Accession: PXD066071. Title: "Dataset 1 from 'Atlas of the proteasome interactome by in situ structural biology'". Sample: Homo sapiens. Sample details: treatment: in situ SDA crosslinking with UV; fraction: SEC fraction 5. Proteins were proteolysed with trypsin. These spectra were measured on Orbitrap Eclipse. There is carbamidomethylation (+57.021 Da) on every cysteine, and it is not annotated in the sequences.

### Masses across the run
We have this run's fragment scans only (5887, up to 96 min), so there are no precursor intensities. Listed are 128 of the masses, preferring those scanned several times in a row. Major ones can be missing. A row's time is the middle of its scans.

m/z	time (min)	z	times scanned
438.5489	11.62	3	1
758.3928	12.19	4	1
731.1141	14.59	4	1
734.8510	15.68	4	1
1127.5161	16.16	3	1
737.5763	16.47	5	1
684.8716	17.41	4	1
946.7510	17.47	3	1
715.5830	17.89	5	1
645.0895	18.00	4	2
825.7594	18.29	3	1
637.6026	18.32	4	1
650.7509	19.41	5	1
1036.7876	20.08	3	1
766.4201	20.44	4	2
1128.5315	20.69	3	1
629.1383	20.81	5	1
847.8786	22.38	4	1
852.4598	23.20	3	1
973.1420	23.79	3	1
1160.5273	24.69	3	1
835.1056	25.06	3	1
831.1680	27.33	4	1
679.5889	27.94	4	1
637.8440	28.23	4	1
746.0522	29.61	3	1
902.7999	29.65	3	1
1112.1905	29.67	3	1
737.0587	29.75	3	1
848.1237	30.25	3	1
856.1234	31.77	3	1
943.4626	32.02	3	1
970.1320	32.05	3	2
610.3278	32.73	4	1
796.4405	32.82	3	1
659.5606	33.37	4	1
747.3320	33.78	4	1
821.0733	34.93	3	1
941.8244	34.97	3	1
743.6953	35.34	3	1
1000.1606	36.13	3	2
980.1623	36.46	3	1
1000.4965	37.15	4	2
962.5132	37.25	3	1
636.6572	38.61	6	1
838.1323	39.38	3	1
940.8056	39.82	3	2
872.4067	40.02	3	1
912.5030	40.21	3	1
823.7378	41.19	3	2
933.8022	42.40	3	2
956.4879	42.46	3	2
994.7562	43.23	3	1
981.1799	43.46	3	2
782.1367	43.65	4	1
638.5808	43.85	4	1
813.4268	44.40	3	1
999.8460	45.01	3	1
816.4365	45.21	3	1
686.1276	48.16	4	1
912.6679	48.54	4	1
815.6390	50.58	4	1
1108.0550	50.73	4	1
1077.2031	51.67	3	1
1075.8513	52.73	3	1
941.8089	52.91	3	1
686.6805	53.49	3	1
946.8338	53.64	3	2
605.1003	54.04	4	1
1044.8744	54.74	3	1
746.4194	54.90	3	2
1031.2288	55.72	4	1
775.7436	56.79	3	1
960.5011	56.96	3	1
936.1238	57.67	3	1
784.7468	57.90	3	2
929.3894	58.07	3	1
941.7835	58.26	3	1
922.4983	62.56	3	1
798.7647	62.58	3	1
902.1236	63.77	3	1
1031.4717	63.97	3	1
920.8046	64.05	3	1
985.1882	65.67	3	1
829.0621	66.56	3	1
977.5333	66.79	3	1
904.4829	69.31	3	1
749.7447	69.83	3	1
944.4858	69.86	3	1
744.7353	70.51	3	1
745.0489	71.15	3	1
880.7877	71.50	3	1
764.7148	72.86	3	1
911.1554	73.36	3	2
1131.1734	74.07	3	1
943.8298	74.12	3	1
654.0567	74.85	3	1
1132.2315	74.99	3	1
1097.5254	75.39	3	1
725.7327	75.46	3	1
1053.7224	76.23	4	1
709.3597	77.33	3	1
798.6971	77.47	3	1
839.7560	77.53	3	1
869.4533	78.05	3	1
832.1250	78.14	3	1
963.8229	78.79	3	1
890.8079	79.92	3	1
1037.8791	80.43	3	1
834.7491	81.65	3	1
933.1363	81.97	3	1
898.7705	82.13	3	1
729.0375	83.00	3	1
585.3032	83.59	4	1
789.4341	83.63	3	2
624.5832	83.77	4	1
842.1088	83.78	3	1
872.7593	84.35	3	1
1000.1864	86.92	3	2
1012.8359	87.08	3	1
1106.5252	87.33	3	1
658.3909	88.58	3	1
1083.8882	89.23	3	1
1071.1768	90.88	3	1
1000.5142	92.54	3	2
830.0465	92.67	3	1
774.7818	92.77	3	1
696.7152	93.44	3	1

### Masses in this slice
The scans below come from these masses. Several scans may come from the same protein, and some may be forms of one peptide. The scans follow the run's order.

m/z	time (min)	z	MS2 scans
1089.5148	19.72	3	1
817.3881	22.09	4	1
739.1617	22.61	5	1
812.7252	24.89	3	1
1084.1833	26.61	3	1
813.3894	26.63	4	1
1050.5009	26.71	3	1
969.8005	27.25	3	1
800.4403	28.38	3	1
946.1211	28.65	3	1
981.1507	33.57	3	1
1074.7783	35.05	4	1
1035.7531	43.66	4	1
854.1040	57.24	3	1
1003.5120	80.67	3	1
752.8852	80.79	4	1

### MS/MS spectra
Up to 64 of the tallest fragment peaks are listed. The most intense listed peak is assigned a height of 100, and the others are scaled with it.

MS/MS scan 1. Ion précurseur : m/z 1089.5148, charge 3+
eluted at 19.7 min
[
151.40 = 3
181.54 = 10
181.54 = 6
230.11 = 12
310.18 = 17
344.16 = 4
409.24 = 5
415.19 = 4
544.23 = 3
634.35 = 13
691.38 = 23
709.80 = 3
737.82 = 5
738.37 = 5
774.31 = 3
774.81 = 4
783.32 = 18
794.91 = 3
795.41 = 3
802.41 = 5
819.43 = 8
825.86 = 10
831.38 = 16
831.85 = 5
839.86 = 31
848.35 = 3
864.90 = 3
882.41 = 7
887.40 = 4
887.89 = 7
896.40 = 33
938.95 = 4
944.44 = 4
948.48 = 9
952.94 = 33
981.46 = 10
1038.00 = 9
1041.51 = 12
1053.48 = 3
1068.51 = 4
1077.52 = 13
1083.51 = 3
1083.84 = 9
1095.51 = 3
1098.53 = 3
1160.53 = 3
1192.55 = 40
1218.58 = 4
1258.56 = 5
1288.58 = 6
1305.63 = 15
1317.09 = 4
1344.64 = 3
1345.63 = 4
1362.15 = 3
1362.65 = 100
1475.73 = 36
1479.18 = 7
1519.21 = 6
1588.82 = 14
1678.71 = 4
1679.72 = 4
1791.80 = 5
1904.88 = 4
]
Fragment matches: y2 310.18; y3 409.24; y5 634.35; y6 691.38; y7 819.43; y8 948.48; y9 1077.52; y10 1192.55; y11 1305.63; y12 1362.65; y13 1475.73; y13++ 738.37; y14 1588.82; y14++ 794.91; y21++ 1218.58; y23++ 1362.15; y26++ 1519.21; b2 230.11; b3 344.16; b4 415.19; b5 544.23; b7 831.38; b9 1041.51; b10 1098.53; b11 1258.56; b12++ 709.80; b13++ 783.32; b14 1678.71; b14++ 839.86; b15 1791.80; b15++ 896.40; b16 1904.88; b16++ 952.94; b17++ 981.46; b18++ 1038.00; b19++ 1095.51; b22++ 1288.58; b23++ 1317.09; b26++ 1479.18; y7-NH3 802.41; y12-H2O 1344.64; y12-NH3 1345.63; b13-H2O++ 774.31; b13-NH3++ 774.81; b15-H2O++ 887.40; b15-NH3++ 887.89; b16-NH3++ 944.44; prec-H2O+++ 1083.51; prec-NH3+++ 1083.84; y14++ 13C 795.41; b14 13C 1679.72
Call: TQNAEMRPLGCCM[Oxidation]ILIGIDEEQGPQVYK
Estimated confidence: 99%
Source protein: Proteasome subunit alpha type-6 (PSMA6, P60900)

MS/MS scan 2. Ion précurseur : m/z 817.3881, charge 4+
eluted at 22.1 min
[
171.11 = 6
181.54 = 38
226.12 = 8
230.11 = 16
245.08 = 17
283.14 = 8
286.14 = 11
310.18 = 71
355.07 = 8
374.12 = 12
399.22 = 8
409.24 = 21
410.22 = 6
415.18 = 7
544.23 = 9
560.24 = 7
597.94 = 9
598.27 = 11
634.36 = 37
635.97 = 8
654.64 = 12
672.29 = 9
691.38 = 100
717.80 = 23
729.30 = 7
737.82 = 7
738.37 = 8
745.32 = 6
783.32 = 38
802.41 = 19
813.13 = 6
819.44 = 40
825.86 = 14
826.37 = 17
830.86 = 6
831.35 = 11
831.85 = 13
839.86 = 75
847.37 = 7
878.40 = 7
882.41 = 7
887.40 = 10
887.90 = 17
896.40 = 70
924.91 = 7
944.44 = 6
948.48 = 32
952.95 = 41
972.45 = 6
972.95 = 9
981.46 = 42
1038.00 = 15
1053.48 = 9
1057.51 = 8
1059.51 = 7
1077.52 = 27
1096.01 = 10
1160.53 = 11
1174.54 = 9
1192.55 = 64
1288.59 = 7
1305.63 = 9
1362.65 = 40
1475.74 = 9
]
The same neutral mass as scan 1, in a different charge state, but 2 min later. A modification may sit on another residue here, which would move the fragments between the two sites. The peaks in common include that scan's y7, y8, y9, y10, y11, y12, y13 and y13++.
Fragment matches: y2 310.18; y3 409.24; y5 634.36; y6 691.38; y7 819.44; y7++ 410.22; y8 948.48; y9 1077.52; y10 1192.55; y11 1305.63; y12 1362.65; y13 1475.74; y13++ 738.37; b2 230.11; b7 847.37; b9 1057.51; b12++ 717.80; b13++ 783.32; b14++ 839.86; b15++ 896.40; b16++ 952.95; b17++ 981.46; b18++ 1038.00; b22++ 1288.59; y7-NH3 802.41; y9-H2O 1059.51; y10-H2O 1174.54; b7-H2O++ 415.18; b14-H2O++ 830.86; b14-NH3++ 831.35; b15-H2O++ 887.40; b15-NH3++ 887.90; b17-H2O++ 972.45; b17-NH3++ 972.95; prec-NH3++++ 813.13; int(LG) 171.11; int(PQ) 226.12; int(DE) 245.08; int(QGP) 283.14; int(GID) 286.14; int(DEE) 374.12; int(IGID) 399.22; b14-NH3++ 13C 831.85
Call: TQNAEM[Oxidation]RPLGCCMILIGIDEEQGPQVYK
Estimated confidence: 99%
Source protein: Proteasome subunit alpha type-6 (PSMA6, P60900)

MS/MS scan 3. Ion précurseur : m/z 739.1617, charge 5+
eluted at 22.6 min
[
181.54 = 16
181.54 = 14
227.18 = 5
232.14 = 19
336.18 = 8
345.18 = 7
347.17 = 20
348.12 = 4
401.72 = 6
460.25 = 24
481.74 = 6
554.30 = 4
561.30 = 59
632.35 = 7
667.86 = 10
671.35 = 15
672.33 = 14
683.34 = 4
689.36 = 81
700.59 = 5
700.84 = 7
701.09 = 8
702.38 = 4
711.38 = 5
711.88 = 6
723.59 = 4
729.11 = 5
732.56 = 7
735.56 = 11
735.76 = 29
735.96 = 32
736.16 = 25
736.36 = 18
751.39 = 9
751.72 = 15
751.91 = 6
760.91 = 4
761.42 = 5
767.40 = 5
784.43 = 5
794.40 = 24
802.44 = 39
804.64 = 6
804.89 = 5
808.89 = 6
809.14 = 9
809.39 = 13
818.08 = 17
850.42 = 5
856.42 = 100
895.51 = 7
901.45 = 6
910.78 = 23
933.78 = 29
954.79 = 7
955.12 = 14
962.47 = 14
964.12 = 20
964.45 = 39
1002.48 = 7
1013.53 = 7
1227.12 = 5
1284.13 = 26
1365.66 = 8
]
Fragment matches: y2 232.14; y3 347.17; y4 460.25; y5 561.30; y6 689.36; y6++ 345.18; y7 802.44; y7++ 401.72; y8 962.47; y8++ 481.74; b2 227.18; b7 895.51; b9++ 554.30; b11++ 632.35; b12++ 667.86; b13++ 711.38; b14++ 760.91; b18++ 1013.53; b20+++ 751.39; b21+++ 794.40; b22+++ 818.08; b23++ 1284.13; b23+++ 856.42; b24++ 1365.66; b24+++ 910.78; b25+++ 964.12; y6-H2O 671.35; y6-NH3 672.33; y6-H2O++ 336.18; y7-H2O 784.43; b13-H2O++ 702.38; b14-H2O++ 751.91; prec-H2O^5 735.56; prec-NH3^5 735.76; b13++ 13C 711.88; prec-NH3^5 13C 735.96; prec-NH3^5 13C2 736.16; prec-NH3^5 13C3 736.36; b20+++ 13C 751.72; b14++ 13C 761.42; b25+++ 13C 964.45
Call: LLLFDRHPDGVASVSFRDPEEADYCIQTLDGR
Estimated confidence: 99%
Source protein: 17S U2 SnRNP complex component HTATSF1 (HTATSF1, O43719)

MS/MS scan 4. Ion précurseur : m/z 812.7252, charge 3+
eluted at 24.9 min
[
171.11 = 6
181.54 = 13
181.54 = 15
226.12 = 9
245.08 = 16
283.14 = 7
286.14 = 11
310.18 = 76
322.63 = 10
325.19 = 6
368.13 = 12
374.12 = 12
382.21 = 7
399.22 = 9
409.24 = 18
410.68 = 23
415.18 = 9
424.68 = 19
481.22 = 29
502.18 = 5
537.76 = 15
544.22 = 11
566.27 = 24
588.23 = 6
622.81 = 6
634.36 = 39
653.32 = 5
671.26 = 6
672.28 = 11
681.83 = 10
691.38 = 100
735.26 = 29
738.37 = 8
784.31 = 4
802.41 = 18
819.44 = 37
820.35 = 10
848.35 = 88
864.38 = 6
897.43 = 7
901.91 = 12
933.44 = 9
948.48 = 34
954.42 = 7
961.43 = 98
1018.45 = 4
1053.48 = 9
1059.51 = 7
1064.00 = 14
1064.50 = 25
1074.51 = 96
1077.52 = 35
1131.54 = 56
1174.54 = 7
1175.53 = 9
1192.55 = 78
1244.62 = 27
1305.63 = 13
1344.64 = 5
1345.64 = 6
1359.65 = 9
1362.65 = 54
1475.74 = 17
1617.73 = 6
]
Compared with scan 1, the neutral mass is about 830.37 Da lighter. The peaks in common include that scan's y7, y8, y9, y10, y11, y12, y13 and y13++. Moved by the same mass: scan 1's b14 to 848.35 (b7 here), b15 to 961.43 (b8 here), b16 to 1074.51 (b9 here).
Fragment matches: y2 310.18; y3 409.24; y5 634.36; y6 691.38; y7 819.44; y8 948.48; y9 1077.52; y10 1192.55; y11 1305.63; y11++ 653.32; y12 1362.65; y12++ 681.83; y13 1475.74; y13++ 738.37; b5 588.23; b6 735.26; b7 848.35; b8 961.43; b9 1074.51; b10 1131.54; b11 1244.62; b12 1359.65; b14 1617.73; y7-NH3 802.41; y9-H2O 1059.51; y10-H2O 1174.54; y10-NH3 1175.53; y12-H2O 1344.64; y12-NH3 1345.64; b6-CH4SO 671.26; b8-CH4SO 897.43; a7 820.35; a8 933.44; int(LG) 171.11; int(PQ) 226.12; int(DE) 245.08; int(QGP) 283.14; int(GID) 286.14; int(PQV) 325.19; int(DEE) 374.12; int(GPQV) 382.21; int(IGID) 399.22; int(GIDE) 415.18; int(DEEQ) 502.18
Call: PLGCCM[Oxidation]ILIGIDEEQGPQVYK
Estimated confidence: 99%
Source protein: Proteasome subunit alpha type-6 (PSMA6, P60900)

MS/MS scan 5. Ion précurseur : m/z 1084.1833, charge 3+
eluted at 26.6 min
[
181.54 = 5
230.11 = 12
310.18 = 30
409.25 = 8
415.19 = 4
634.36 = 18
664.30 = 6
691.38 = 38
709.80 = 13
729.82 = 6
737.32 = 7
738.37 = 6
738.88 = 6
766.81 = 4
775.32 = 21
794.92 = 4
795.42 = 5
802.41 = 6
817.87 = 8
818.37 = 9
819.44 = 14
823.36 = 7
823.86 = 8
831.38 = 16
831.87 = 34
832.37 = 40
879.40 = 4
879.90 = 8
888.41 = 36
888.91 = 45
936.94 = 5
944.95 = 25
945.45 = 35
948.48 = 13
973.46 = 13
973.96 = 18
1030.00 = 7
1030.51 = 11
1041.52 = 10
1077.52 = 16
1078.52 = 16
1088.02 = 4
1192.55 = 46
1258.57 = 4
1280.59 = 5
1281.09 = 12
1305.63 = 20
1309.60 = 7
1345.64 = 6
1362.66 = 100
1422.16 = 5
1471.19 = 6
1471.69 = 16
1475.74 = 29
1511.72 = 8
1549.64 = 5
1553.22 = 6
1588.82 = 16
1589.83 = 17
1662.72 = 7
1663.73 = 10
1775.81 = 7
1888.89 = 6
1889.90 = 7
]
Against scan 1, this peptide measures about 15.99 Da lighter. Recurring here: scan 1's y9, y10, y11, y12, y13, y13++, y14 and y14++. Moved by the same mass, divided by the ion's charge: that scan's b13++ to 775.32, b14 to 1662.72, b14++ to 831.87, b15 to 1775.81, b15++ to 888.41.
Fragment matches: y2 310.18; y3 409.25; y5 634.36; y6 691.38; y7 819.44; y8 948.48; y9 1077.52; y10 1192.55; y11 1305.63; y12 1362.66; y13 1475.74; y13++ 738.37; y14 1588.82; y14++ 794.92; b2 230.11; b4 415.19; b7 831.38; b9 1041.52; b11 1258.57; b12++ 709.80; b13 1549.64; b13++ 775.32; b14 1662.72; b14++ 831.87; b15 1775.81; b15++ 888.41; b16 1888.89; b16++ 944.95; b17++ 973.46; b18++ 1030.00; b22++ 1280.59; b26++ 1471.19; y7-NH3 802.41; y12-NH3 1345.64; b13-NH3++ 766.81; b14-NH3++ 823.36; b15-H2O++ 879.40; b15-NH3++ 879.90; y13++ 13C 738.88; y14++ 13C 795.42; b14-NH3++ 13C 823.86; b14++ 13C 832.37; b15++ 13C 888.91; b16++ 13C 945.45; b17++ 13C 973.96; b18++ 13C 1030.51; y9 13C 1078.52; b22++ 13C 1281.09; b26++ 13C 1471.69; y14 13C 1589.83; b14 13C 1663.73; b16 13C 1889.90
Call: TQNAEMRPLGCCMILIGIDEEQGPQVYK
Estimated confidence: 99%
Source protein: Proteasome subunit alpha type-6 (PSMA6, P60900)

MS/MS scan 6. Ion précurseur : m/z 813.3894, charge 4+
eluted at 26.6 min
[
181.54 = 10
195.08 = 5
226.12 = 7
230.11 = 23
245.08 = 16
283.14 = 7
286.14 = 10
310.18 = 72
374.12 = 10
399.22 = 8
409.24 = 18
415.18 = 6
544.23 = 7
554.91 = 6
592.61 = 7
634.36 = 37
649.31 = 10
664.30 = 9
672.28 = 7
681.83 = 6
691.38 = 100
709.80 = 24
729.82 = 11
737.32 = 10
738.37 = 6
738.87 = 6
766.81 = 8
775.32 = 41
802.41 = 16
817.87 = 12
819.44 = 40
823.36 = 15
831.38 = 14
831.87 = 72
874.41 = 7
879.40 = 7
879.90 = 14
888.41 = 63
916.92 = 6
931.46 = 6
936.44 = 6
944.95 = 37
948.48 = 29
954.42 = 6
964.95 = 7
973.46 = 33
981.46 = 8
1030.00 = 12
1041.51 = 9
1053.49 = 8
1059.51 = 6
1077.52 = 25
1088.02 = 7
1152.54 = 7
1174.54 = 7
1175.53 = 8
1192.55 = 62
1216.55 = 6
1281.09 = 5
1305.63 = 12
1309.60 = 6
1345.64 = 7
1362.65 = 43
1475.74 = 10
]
The same neutral mass as scan 5, at another charge and at about the same time. The peaks in common include scan 5's y7, y8, y9, y10, y11, y12, y13 and y13++.
Fragment matches: y2 310.18; y3 409.24; y5 634.36; y6 691.38; y7 819.44; y8 948.48; y9 1077.52; y10 1192.55; y11 1305.63; y12 1362.65; y12++ 681.83; y13 1475.74; y13++ 738.37; b2 230.11; b7 831.38; b9 1041.51; b12++ 709.80; b13++ 775.32; b14++ 831.87; b15++ 888.41; b16++ 944.95; b17++ 973.46; b18++ 1030.00; b21++ 1216.55; y7-NH3 802.41; y8-NH3 931.46; y9-H2O 1059.51; y10-H2O 1174.54; y10-NH3 1175.53; b13-NH3++ 766.81; b14-NH3++ 823.36; b15-H2O++ 879.40; b15-NH3++ 879.90; b16-NH3++ 936.44; b17-NH3++ 964.95; int(PQ) 226.12; int(DE) 245.08; int(QGP) 283.14; int(GID) 286.14; int(DEE) 374.12; int(IGID) 399.22; int(GIDE) 415.18; y13++ 13C 738.87
Call: TQNAEMRPLGCCMILIGIDEEQGPQVYK
Estimated confidence: 99%
Source protein: Proteasome subunit alpha type-6 (PSMA6, P60900)

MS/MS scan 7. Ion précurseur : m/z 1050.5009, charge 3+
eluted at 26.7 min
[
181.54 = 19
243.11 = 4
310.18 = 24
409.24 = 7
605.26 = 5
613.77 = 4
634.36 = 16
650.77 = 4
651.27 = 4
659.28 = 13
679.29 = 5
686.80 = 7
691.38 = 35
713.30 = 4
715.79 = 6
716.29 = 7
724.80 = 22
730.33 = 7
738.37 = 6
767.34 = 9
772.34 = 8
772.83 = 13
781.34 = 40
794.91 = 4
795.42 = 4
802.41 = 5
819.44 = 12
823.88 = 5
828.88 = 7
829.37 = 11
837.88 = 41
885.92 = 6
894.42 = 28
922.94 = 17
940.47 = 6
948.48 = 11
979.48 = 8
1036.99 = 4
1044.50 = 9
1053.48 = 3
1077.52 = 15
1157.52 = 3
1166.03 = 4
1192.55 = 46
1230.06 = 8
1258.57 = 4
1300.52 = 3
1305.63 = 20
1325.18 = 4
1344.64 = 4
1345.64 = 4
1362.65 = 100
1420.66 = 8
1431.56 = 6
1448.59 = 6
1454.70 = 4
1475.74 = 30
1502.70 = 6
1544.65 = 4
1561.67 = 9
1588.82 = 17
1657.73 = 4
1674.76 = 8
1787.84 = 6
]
Against scan 5, this peptide measures about 101.05 Da lighter. Recurring here: that scan's y9, y10, y11, y12, y13, y13++, y14 and y14++. Shifted by that mass, divided by the ion's charge: that scan's b7 to 730.33 (b6 here), b9 to 940.47 (b8 here), b11 to 1157.52 (b10 here), b12++ to 659.28 (b11++ here), b13 to 1448.59 (b12 here).
Fragment matches: y2 310.18; y3 409.24; y5 634.36; y6 691.38; y7 819.44; y8 948.48; y9 1077.52; y10 1192.55; y11 1305.63; y12 1362.65; y13 1475.74; y13++ 738.37; y14 1588.82; y14++ 794.91; b2 243.11; b6 730.33; b8 940.47; b10 1157.52; b11++ 659.28; b12 1448.59; b12++ 724.80; b13 1561.67; b13++ 781.34; b14 1674.76; b14++ 837.88; b15 1787.84; b15++ 894.42; b16++ 922.94; b17++ 979.48; b18++ 1036.99; b20++ 1166.03; b21++ 1230.06; b22++ 1258.57; b25++ 1420.66; y7-NH3 802.41; y12-H2O 1344.64; y12-NH3 1345.64; y26-NH3++ 1502.70; b6-NH3 713.30; b11-NH3 1300.52; b11-NH3++ 650.77; b12-NH3 1431.56; b12-H2O++ 715.79; b12-NH3++ 716.29; b13-NH3 1544.65; b13-H2O++ 772.34; b13-NH3++ 772.83; b14-NH3 1657.73; b14-H2O++ 828.88; b14-NH3++ 829.37; b15-NH3++ 885.92; prec-H2O+++ 1044.50; b11-NH3++ 13C 651.27; y14++ 13C 795.42
Call: QNAEMRPLGCCMILIGIDEEQGPQVYK
Estimated confidence: 99%
Source protein: Proteasome subunit alpha type-6 (PSMA6, P60900)

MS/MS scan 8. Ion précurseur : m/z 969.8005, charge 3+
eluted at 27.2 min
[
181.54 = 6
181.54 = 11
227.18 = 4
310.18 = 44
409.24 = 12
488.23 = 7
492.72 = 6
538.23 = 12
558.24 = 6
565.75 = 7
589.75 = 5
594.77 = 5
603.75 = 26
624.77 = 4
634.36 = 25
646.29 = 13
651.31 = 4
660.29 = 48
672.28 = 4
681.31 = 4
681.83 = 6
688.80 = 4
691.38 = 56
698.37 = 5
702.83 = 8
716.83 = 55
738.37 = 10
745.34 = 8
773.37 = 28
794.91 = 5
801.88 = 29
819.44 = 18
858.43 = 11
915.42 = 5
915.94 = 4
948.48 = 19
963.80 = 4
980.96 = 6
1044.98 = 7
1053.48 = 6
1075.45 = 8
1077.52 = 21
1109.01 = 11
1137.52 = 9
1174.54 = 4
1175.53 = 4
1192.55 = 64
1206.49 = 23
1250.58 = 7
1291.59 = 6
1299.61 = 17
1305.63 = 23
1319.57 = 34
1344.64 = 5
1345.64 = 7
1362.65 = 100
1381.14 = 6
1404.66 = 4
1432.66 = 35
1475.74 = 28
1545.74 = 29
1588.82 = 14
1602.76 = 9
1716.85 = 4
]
Against scan 7, this peptide measures about 242.10 Da lighter. The peaks in common include scan 7's y9, y10, y11, y12, y13, y13++, y14 and y14++. Shifted by that mass, divided by the ion's charge: scan 7's b6 to 488.23 (b4 here), b8 to 698.37 (b6 here), b10 to 915.42 (b8 here), b11++ to 538.23 (b9++ here), b12 to 1206.49 (b10 here).
Fragment matches: y2 310.18; y3 409.24; y5 634.36; y6 691.38; y7 819.44; y8 948.48; y9 1077.52; y10 1192.55; y11 1305.63; y12 1362.65; y12++ 681.83; y13 1475.74; y13++ 738.37; y14 1588.82; y14++ 794.91; b4 488.23; b6 698.37; b8 915.42; b9 1075.45; b9++ 538.23; b10 1206.49; b10++ 603.75; b11 1319.57; b11++ 660.29; b12 1432.66; b12++ 716.83; b13 1545.74; b13++ 773.37; b14 1602.76; b14++ 801.88; b15++ 858.43; b16++ 915.94; b18++ 1044.98; b19++ 1109.01; b20++ 1137.52; b23++ 1299.61; b24++ 1381.14; y10-H2O 1174.54; y10-NH3 1175.53; y12-H2O 1344.64; y12-NH3 1345.64; a11 1291.59; a12 1404.66; prec-H2O+++ 963.80; int(IL) 227.18
Call: AEMRPLGCCMILIGIDEEQGPQVYK
Estimated confidence: 99%
Source protein: Proteasome subunit alpha type-6 (PSMA6, P60900)

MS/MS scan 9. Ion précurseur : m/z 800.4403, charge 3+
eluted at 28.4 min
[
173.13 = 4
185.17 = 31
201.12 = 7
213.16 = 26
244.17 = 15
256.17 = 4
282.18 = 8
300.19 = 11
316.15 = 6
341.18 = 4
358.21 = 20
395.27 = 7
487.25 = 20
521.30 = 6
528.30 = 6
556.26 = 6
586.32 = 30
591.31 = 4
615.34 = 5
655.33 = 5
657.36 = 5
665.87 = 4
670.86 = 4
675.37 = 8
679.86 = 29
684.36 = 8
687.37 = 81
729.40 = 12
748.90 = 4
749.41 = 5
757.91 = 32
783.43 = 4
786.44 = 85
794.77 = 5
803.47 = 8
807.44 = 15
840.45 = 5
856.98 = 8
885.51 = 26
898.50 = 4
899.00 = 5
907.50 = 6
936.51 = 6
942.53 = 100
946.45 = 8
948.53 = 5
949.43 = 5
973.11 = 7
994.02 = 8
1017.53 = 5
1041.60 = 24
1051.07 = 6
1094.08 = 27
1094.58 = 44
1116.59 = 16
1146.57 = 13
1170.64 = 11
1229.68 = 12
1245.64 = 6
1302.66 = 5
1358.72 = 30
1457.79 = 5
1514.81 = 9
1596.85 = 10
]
Fragment matches: y2 244.17; y3 358.21; y4 487.25; y5 586.32; y6 687.37; y7 786.44; y8 885.51; y9 942.53; y10 1041.60; y10++ 521.30; y11 1170.64; y15 1596.85; y17++ 936.51; y18++ 994.02; y20++ 1094.08; b2 213.16; b3 300.19; b5 528.30; b6 675.37; b7 803.47; b10 1116.59; b11 1229.68; b11++ 615.34; b12 1358.72; b12++ 679.86; b13 1457.79; b13++ 729.40; b14 1514.81; b14++ 757.91; b15++ 807.44; b16++ 856.98; b17++ 907.50; y3-NH3 341.18; b3-H2O 282.18; b4-H2O 395.27; b6-H2O 657.36; b12-H2O++ 670.86; b14-H2O++ 748.90; b17-H2O++ 898.50; a2 185.17; prec-NH3+++ 794.77; int(LS-CO) 173.13; int(LS) 201.12; int(VGV) 256.17; int(SID) 316.15; int(PSEIE) 556.26; int(PSEIEV) 655.33; b14-H2O++ 13C 749.41; b17-H2O++ 13C 899.00; y20++ 13C 1094.58
Call: VLSIDFKPSEIEVGVVTVENPK
Estimated confidence: 99%
Source protein: Proteasome subunit alpha type-6 (PSMA6, P60900)

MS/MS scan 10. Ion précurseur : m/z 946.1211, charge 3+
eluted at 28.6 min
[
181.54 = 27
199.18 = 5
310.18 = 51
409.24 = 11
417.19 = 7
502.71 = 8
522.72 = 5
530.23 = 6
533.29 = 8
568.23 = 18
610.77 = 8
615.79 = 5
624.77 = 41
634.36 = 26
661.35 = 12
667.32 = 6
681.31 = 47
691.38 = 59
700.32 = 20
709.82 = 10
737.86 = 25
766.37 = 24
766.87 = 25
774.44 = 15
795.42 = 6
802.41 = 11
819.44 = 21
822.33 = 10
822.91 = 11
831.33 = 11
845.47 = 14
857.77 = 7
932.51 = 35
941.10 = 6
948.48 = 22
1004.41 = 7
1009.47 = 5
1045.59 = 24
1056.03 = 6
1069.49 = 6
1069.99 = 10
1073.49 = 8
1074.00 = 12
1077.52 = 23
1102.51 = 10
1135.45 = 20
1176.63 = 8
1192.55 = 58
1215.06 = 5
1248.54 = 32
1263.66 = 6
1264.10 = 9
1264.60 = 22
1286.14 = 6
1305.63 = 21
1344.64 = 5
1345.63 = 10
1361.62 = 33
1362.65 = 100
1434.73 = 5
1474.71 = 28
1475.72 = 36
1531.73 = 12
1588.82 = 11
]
Against scan 8, the neutral mass is about 71.04 Da lighter. The peaks in common include that scan's y6, y7, y8, y9, y10, y11, y12 and y14. Shifted by that mass, divided by the ion's charge: that scan's b4 to 417.19 (b3 here), b9 to 1004.41 (b8 here), b9++ to 502.71 (b8++ here), b10 to 1135.45 (b9 here), b10++ to 568.23 (b9++ here).
Fragment matches: y2 310.18; y3 409.24; y5 634.36; y6 691.38; y7 819.44; y8 948.48; y9 1077.52; y10 1192.55; y11 1305.63; y12 1362.65; y14 1588.82; b3 417.19; b8 1004.41; b8++ 502.71; b9 1135.45; b9++ 568.23; b10 1248.54; b10++ 624.77; b11 1361.62; b11++ 681.31; b12 1474.71; b12++ 737.86; b13 1531.73; b13++ 766.37; b14++ 822.91; b17++ 1009.47; b18++ 1073.49; b22++ 1264.10; b23++ 1345.63; y7-NH3 802.41; y12-H2O 1344.64; b13++ 13C 766.87; b18++ 13C 1074.00; b22++ 13C 1264.60; b12 13C 1475.72
Call: EMRPLGCCMILIGIDEEQGPQVYK
Estimated confidence: 99%
Source protein: Proteasome subunit alpha type-6 (PSMA6, P60900)

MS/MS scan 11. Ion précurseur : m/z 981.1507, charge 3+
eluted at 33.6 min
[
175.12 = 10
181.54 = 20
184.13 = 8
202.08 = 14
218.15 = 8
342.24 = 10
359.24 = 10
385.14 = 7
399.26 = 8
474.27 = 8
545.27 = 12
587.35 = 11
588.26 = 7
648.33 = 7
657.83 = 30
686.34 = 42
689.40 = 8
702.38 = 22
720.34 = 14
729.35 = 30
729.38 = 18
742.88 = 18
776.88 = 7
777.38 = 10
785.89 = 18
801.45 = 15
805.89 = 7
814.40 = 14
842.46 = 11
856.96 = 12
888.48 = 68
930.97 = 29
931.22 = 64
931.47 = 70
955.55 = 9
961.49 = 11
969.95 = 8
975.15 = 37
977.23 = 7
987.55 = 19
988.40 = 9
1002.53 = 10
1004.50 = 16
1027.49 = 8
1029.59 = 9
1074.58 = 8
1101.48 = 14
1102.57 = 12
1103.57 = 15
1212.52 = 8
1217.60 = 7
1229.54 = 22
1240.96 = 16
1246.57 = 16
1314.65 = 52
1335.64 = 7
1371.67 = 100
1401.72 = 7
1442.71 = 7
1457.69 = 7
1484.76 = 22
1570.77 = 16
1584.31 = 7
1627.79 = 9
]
Fragment matches: -
Call: none found

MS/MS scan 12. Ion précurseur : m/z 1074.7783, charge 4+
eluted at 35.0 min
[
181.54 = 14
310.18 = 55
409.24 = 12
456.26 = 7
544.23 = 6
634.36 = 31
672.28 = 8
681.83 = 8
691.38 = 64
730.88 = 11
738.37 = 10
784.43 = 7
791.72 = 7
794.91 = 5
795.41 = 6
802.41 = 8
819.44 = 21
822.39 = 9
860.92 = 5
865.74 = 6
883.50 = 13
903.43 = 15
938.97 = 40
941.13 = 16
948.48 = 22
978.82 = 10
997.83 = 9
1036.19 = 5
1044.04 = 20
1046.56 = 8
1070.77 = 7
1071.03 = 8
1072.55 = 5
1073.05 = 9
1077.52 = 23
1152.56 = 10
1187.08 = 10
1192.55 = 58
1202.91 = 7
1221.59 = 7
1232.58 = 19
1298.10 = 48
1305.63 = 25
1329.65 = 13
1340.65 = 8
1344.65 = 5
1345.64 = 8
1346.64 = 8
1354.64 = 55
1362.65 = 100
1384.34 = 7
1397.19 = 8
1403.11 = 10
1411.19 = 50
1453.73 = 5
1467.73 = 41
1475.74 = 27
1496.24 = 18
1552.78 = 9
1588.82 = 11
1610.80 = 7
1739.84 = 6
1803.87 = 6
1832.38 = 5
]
Compared with scan 6, the neutral mass is about 1045.56 Da heavier. The peaks in common include scan 6's y8, y9, y10, y11, y12, y12++, y13 and y13++. Moved by the same mass, divided by the ion's charge: scan 6's b12++ to 1232.58 (b21++ here), b13++ to 1298.10 (b22++ here), b14++ to 1354.64 (b23++ here), b15++ to 1411.19 (b24++ here), b16++ to 1467.73 (b25++ here).
Fragment matches: y2 310.18; y3 409.24; y5 634.36; y6 691.38; y7 819.44; y8 948.48; y9 1077.52; y10 1192.55; y11 1305.63; y12 1362.65; y12++ 681.83; y13 1475.74; y13++ 738.37; y14 1588.82; y14++ 794.91; b4 456.26; b7 784.43; b8 883.50; b9 1046.56; b13++ 730.88; b14++ 795.41; b15++ 860.92; b16++ 938.97; b18++ 1044.04; b19++ 1072.55; b20++ 1152.56; b21++ 1232.58; b22++ 1298.10; b22+++ 865.74; b23++ 1354.64; b23+++ 903.43; b24++ 1411.19; b24+++ 941.13; b25++ 1467.73; b25+++ 978.82; b26++ 1496.24; b26+++ 997.83; b27++ 1552.78; b32+++ 1221.59; b35+++ 1329.65; y7-NH3 802.41; y12-H2O 1344.65; y12-NH3 1345.64; b19++ 13C 1073.05; y12-NH3 13C 1346.64
Call: RIADISQVYTQNAEMRPLGCCMILIGIDEEQGPQVYK
Estimated confidence: 98%
Source protein: Proteasome subunit alpha type-6 (PSMA6, P60900)

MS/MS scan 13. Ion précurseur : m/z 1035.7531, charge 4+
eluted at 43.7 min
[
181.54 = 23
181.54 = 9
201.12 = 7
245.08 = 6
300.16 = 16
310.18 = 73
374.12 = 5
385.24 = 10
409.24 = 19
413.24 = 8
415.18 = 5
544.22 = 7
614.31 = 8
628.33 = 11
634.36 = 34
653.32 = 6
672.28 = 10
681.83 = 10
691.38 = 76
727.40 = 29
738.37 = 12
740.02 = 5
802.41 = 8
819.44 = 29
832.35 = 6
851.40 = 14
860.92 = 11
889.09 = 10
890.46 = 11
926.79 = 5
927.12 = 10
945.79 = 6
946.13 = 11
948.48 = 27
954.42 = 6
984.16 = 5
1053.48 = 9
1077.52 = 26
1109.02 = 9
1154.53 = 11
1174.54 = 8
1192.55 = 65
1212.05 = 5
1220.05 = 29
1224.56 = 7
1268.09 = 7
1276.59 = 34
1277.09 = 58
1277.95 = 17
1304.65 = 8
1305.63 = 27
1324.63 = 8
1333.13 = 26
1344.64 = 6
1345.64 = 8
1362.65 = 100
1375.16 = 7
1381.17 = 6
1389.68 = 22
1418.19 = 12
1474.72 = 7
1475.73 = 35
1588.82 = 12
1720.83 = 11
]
Compared with scan 12, the neutral mass is about 156.10 Da lighter. Shared peaks include scan 12's y9, y10, y11, y12, y12++, y13, y13++ and y14. Shifted by that mass, divided by the ion's charge: scan 12's b4 to 300.16 (b3 here), b7 to 628.33 (b6 here), b8 to 727.40 (b7 here), b9 to 890.46 (b8 here), b16++ to 860.92 (b15++ here).
Fragment matches: y2 310.18; y3 409.24; y5 634.36; y6 691.38; y7 819.44; y8 948.48; y9 1077.52; y10 1192.55; y11 1305.63; y11++ 653.32; y12 1362.65; y12++ 681.83; y13 1475.73; y13++ 738.37; y14 1588.82; y24+++ 946.13; b3 300.16; b4 413.24; b6 628.33; b7 727.40; b8 890.46; b12 1304.65; b15 1720.83; b15++ 860.92; b20++ 1154.53; b21++ 1220.05; b22++ 1276.59; b23++ 1333.13; b24++ 1389.68; b25++ 1418.19; b26++ 1474.72; y7-NH3 802.41; y10-H2O 1174.54; y12-H2O 1344.64; y12-NH3 1345.64; b22-NH3++ 1268.09; b23-NH3++ 1324.63; b24-NH3++ 1381.17; a4 385.24; int(IS) 201.12; int(DE) 245.08; int(DEE) 374.12; int(GIDE) 415.18; b22++ 13C 1277.09
Call: IADISQVYTQNAEMRPLGCCMILIGIDEEQGPQVYK
Estimated confidence: 99%
Source protein: Proteasome subunit alpha type-6 (PSMA6, P60900)

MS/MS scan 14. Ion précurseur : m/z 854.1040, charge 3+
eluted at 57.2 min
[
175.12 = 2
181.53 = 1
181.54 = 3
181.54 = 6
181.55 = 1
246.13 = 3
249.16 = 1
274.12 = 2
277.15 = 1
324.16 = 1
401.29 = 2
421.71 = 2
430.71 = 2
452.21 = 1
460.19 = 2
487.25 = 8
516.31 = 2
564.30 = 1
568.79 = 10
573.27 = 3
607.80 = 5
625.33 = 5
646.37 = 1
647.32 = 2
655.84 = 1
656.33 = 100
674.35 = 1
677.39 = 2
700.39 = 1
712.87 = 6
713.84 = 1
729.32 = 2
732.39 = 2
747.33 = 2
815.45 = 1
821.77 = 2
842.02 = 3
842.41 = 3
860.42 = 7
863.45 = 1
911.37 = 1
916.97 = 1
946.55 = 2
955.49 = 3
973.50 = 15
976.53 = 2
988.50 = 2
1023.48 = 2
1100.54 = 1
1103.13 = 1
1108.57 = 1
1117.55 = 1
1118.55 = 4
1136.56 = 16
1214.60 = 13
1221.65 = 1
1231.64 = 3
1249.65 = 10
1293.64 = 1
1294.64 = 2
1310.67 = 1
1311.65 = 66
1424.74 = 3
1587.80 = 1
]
Fragment matches: y1 175.12; y3 401.29; y4 516.31; y6 732.39; y8 988.50; y9 1117.55; y10 1214.60; y10++ 607.80; y11 1311.65; y11++ 656.33; y12 1424.74; y12++ 712.87; y13 1587.80; b2 274.12; b4 460.19; b5 573.27; b7 747.33; b8 860.42; b9 973.50; b10 1136.56; b11 1249.65; y11-H2O 1293.64; y11-NH3 1294.64; y11-H2O++ 647.32; b7-H2O 729.32; b8-H2O 842.41; b9-H2O 955.49; b10-H2O 1118.55; b11-H2O 1231.64; a2 246.13; a10 1108.57; a11 1221.65; int(LY-CO) 249.16; int(LY) 277.15; int(PPE) 324.16; int(PPEQ) 452.21
Call: CLDAISSLLYLPPEQQTDDLLR
Estimated confidence: 99%
Source protein: 26S proteasome non-ATPase regulatory subunit 5 (PSMD5, Q16401)

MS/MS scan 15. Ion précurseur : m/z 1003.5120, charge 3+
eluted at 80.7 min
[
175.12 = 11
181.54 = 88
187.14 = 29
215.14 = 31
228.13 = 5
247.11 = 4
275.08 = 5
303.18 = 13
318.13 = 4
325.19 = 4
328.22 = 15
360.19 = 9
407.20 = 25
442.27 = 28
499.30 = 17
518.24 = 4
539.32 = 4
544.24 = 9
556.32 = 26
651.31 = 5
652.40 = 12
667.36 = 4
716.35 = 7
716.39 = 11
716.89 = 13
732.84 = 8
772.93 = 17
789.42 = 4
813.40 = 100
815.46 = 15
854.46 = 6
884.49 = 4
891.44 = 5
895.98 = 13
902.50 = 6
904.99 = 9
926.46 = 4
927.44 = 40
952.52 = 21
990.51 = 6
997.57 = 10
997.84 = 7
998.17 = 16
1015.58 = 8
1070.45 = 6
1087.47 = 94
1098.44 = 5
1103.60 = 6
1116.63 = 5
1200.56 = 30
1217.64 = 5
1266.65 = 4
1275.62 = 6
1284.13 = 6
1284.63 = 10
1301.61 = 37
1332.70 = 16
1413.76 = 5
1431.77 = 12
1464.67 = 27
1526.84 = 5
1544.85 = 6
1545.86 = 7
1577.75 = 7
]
Fragment matches: y1 175.12; y2 303.18; y4 499.30; y5 556.32; y6 716.35; y7 813.40; y7++ 407.20; y8 927.44; y9 1087.47; y9++ 544.24; y10 1200.56; y11 1301.61; y11++ 651.31; y12 1464.67; y12++ 732.84; y13 1577.75; y22++ 1284.13; b2 215.14; b3 328.22; b4 442.27; b5 539.32; b6 652.40; b7 815.46; b8 902.50; b9 1015.58; b10 1116.63; b12 1332.70; b13 1431.77; b14 1544.85; y9-NH3 1070.45; y22-NH3++ 1275.62; b8-H2O 884.49; b9-H2O 997.57; b13-H2O 1413.76; b14-H2O 1526.84; a2 187.14; prec-NH3+++ 997.84; int(LN) 228.13; int(CN) 275.08; int(TTD) 318.13; int(LNP) 325.19; prec-NH3+++ 13C 998.17; y22++ 13C 1284.63; b14 13C 1545.86
Call: TILNPIYSITTDVLYTICNPCGPVQR
Estimated confidence: 99%
Source protein: Heterogeneous nuclear ribonucleoprotein L (HNRNPL, P14866)

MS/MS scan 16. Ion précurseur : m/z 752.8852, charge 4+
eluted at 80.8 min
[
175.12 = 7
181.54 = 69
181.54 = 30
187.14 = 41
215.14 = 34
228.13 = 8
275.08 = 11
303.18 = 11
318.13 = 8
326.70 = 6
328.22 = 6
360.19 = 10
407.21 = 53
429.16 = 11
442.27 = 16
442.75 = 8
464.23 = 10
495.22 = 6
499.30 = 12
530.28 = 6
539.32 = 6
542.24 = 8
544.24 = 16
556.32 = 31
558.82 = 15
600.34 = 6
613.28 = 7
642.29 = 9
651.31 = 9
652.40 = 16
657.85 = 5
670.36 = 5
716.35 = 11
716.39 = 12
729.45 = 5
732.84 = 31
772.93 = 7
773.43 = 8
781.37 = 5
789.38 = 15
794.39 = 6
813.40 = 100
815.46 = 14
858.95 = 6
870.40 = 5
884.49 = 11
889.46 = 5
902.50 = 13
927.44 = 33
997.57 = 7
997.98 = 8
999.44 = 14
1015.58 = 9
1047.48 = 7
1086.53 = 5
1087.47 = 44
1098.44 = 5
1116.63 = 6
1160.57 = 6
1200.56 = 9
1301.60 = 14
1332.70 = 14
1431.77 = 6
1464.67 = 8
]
The same neutral mass as scan 15, at another charge and at about the same time. The peaks in common include that scan's y8, y9, y9++, y10, y11, y11++, y12 and y12++.
Fragment matches: y1 175.12; y2 303.18; y4 499.30; y5 556.32; y6 716.35; y7 813.40; y7++ 407.21; y8 927.44; y8++ 464.23; y9 1087.47; y9++ 544.24; y10 1200.56; y11 1301.60; y11++ 651.31; y12 1464.67; y12++ 732.84; y13++ 789.38; b2 215.14; b3 328.22; b4 442.27; b5 539.32; b6 652.40; b7 815.46; b8 902.50; b9 1015.58; b10 1116.63; b12 1332.70; b13 1431.77; b8-H2O 884.49; b9-H2O 997.57; a2 187.14; int(LN) 228.13; int(CN) 275.08; int(TTD) 318.13
Call: TILNPIYSITTDVLYTICNPCGPVQR
Estimated confidence: 99%
Source protein: Heterogeneous nuclear ribonucleoprotein L (HNRNPL, P14866)

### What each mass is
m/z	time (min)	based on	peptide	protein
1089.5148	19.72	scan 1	TQNAEMRPLGCCM[Oxidation]ILIGIDEEQGPQVYK	PSMA6
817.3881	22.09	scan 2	TQNAEM[Oxidation]RPLGCCMILIGIDEEQGPQVYK	PSMA6
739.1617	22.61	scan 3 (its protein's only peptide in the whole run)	LLLFDRHPDGVASVSFRDPEEADYCIQTLDGR	HTATSF1 (rests on one peptide)
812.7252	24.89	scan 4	PLGCCM[Oxidation]ILIGIDEEQGPQVYK	PSMA6
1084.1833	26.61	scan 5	TQNAEMRPLGCCMILIGIDEEQGPQVYK	PSMA6
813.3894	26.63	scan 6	TQNAEMRPLGCCMILIGIDEEQGPQVYK	PSMA6
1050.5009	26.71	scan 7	QNAEMRPLGCCMILIGIDEEQGPQVYK	PSMA6
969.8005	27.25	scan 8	AEMRPLGCCMILIGIDEEQGPQVYK	PSMA6
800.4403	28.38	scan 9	VLSIDFKPSEIEVGVVTVENPK	PSMA6
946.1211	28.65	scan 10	EMRPLGCCMILIGIDEEQGPQVYK	PSMA6
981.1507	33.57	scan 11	no label	-
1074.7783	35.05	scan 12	RIADISQVYTQNAEMRPLGCCMILIGIDEEQGPQVYK	PSMA6
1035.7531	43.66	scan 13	IADISQVYTQNAEMRPLGCCMILIGIDEEQGPQVYK	PSMA6
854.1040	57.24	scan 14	CLDAISSLLYLPPEQQTDDLLR	PSMD5
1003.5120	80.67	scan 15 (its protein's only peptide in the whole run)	TILNPIYSITTDVLYTICNPCGPVQR	HNRNPL (rests on one peptide)
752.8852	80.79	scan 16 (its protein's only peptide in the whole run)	TILNPIYSITTDVLYTICNPCGPVQR	HNRNPL (rests on one peptide)

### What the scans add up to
- Scans 1, 2, 4, 5, 6, 7, 8, 9, 10, 12 and 13: 8 peptides of Proteasome subunit alpha type-6 (PSMA6, P60900). These scans cover residues 117-153 and 205-226 of its 246 residues.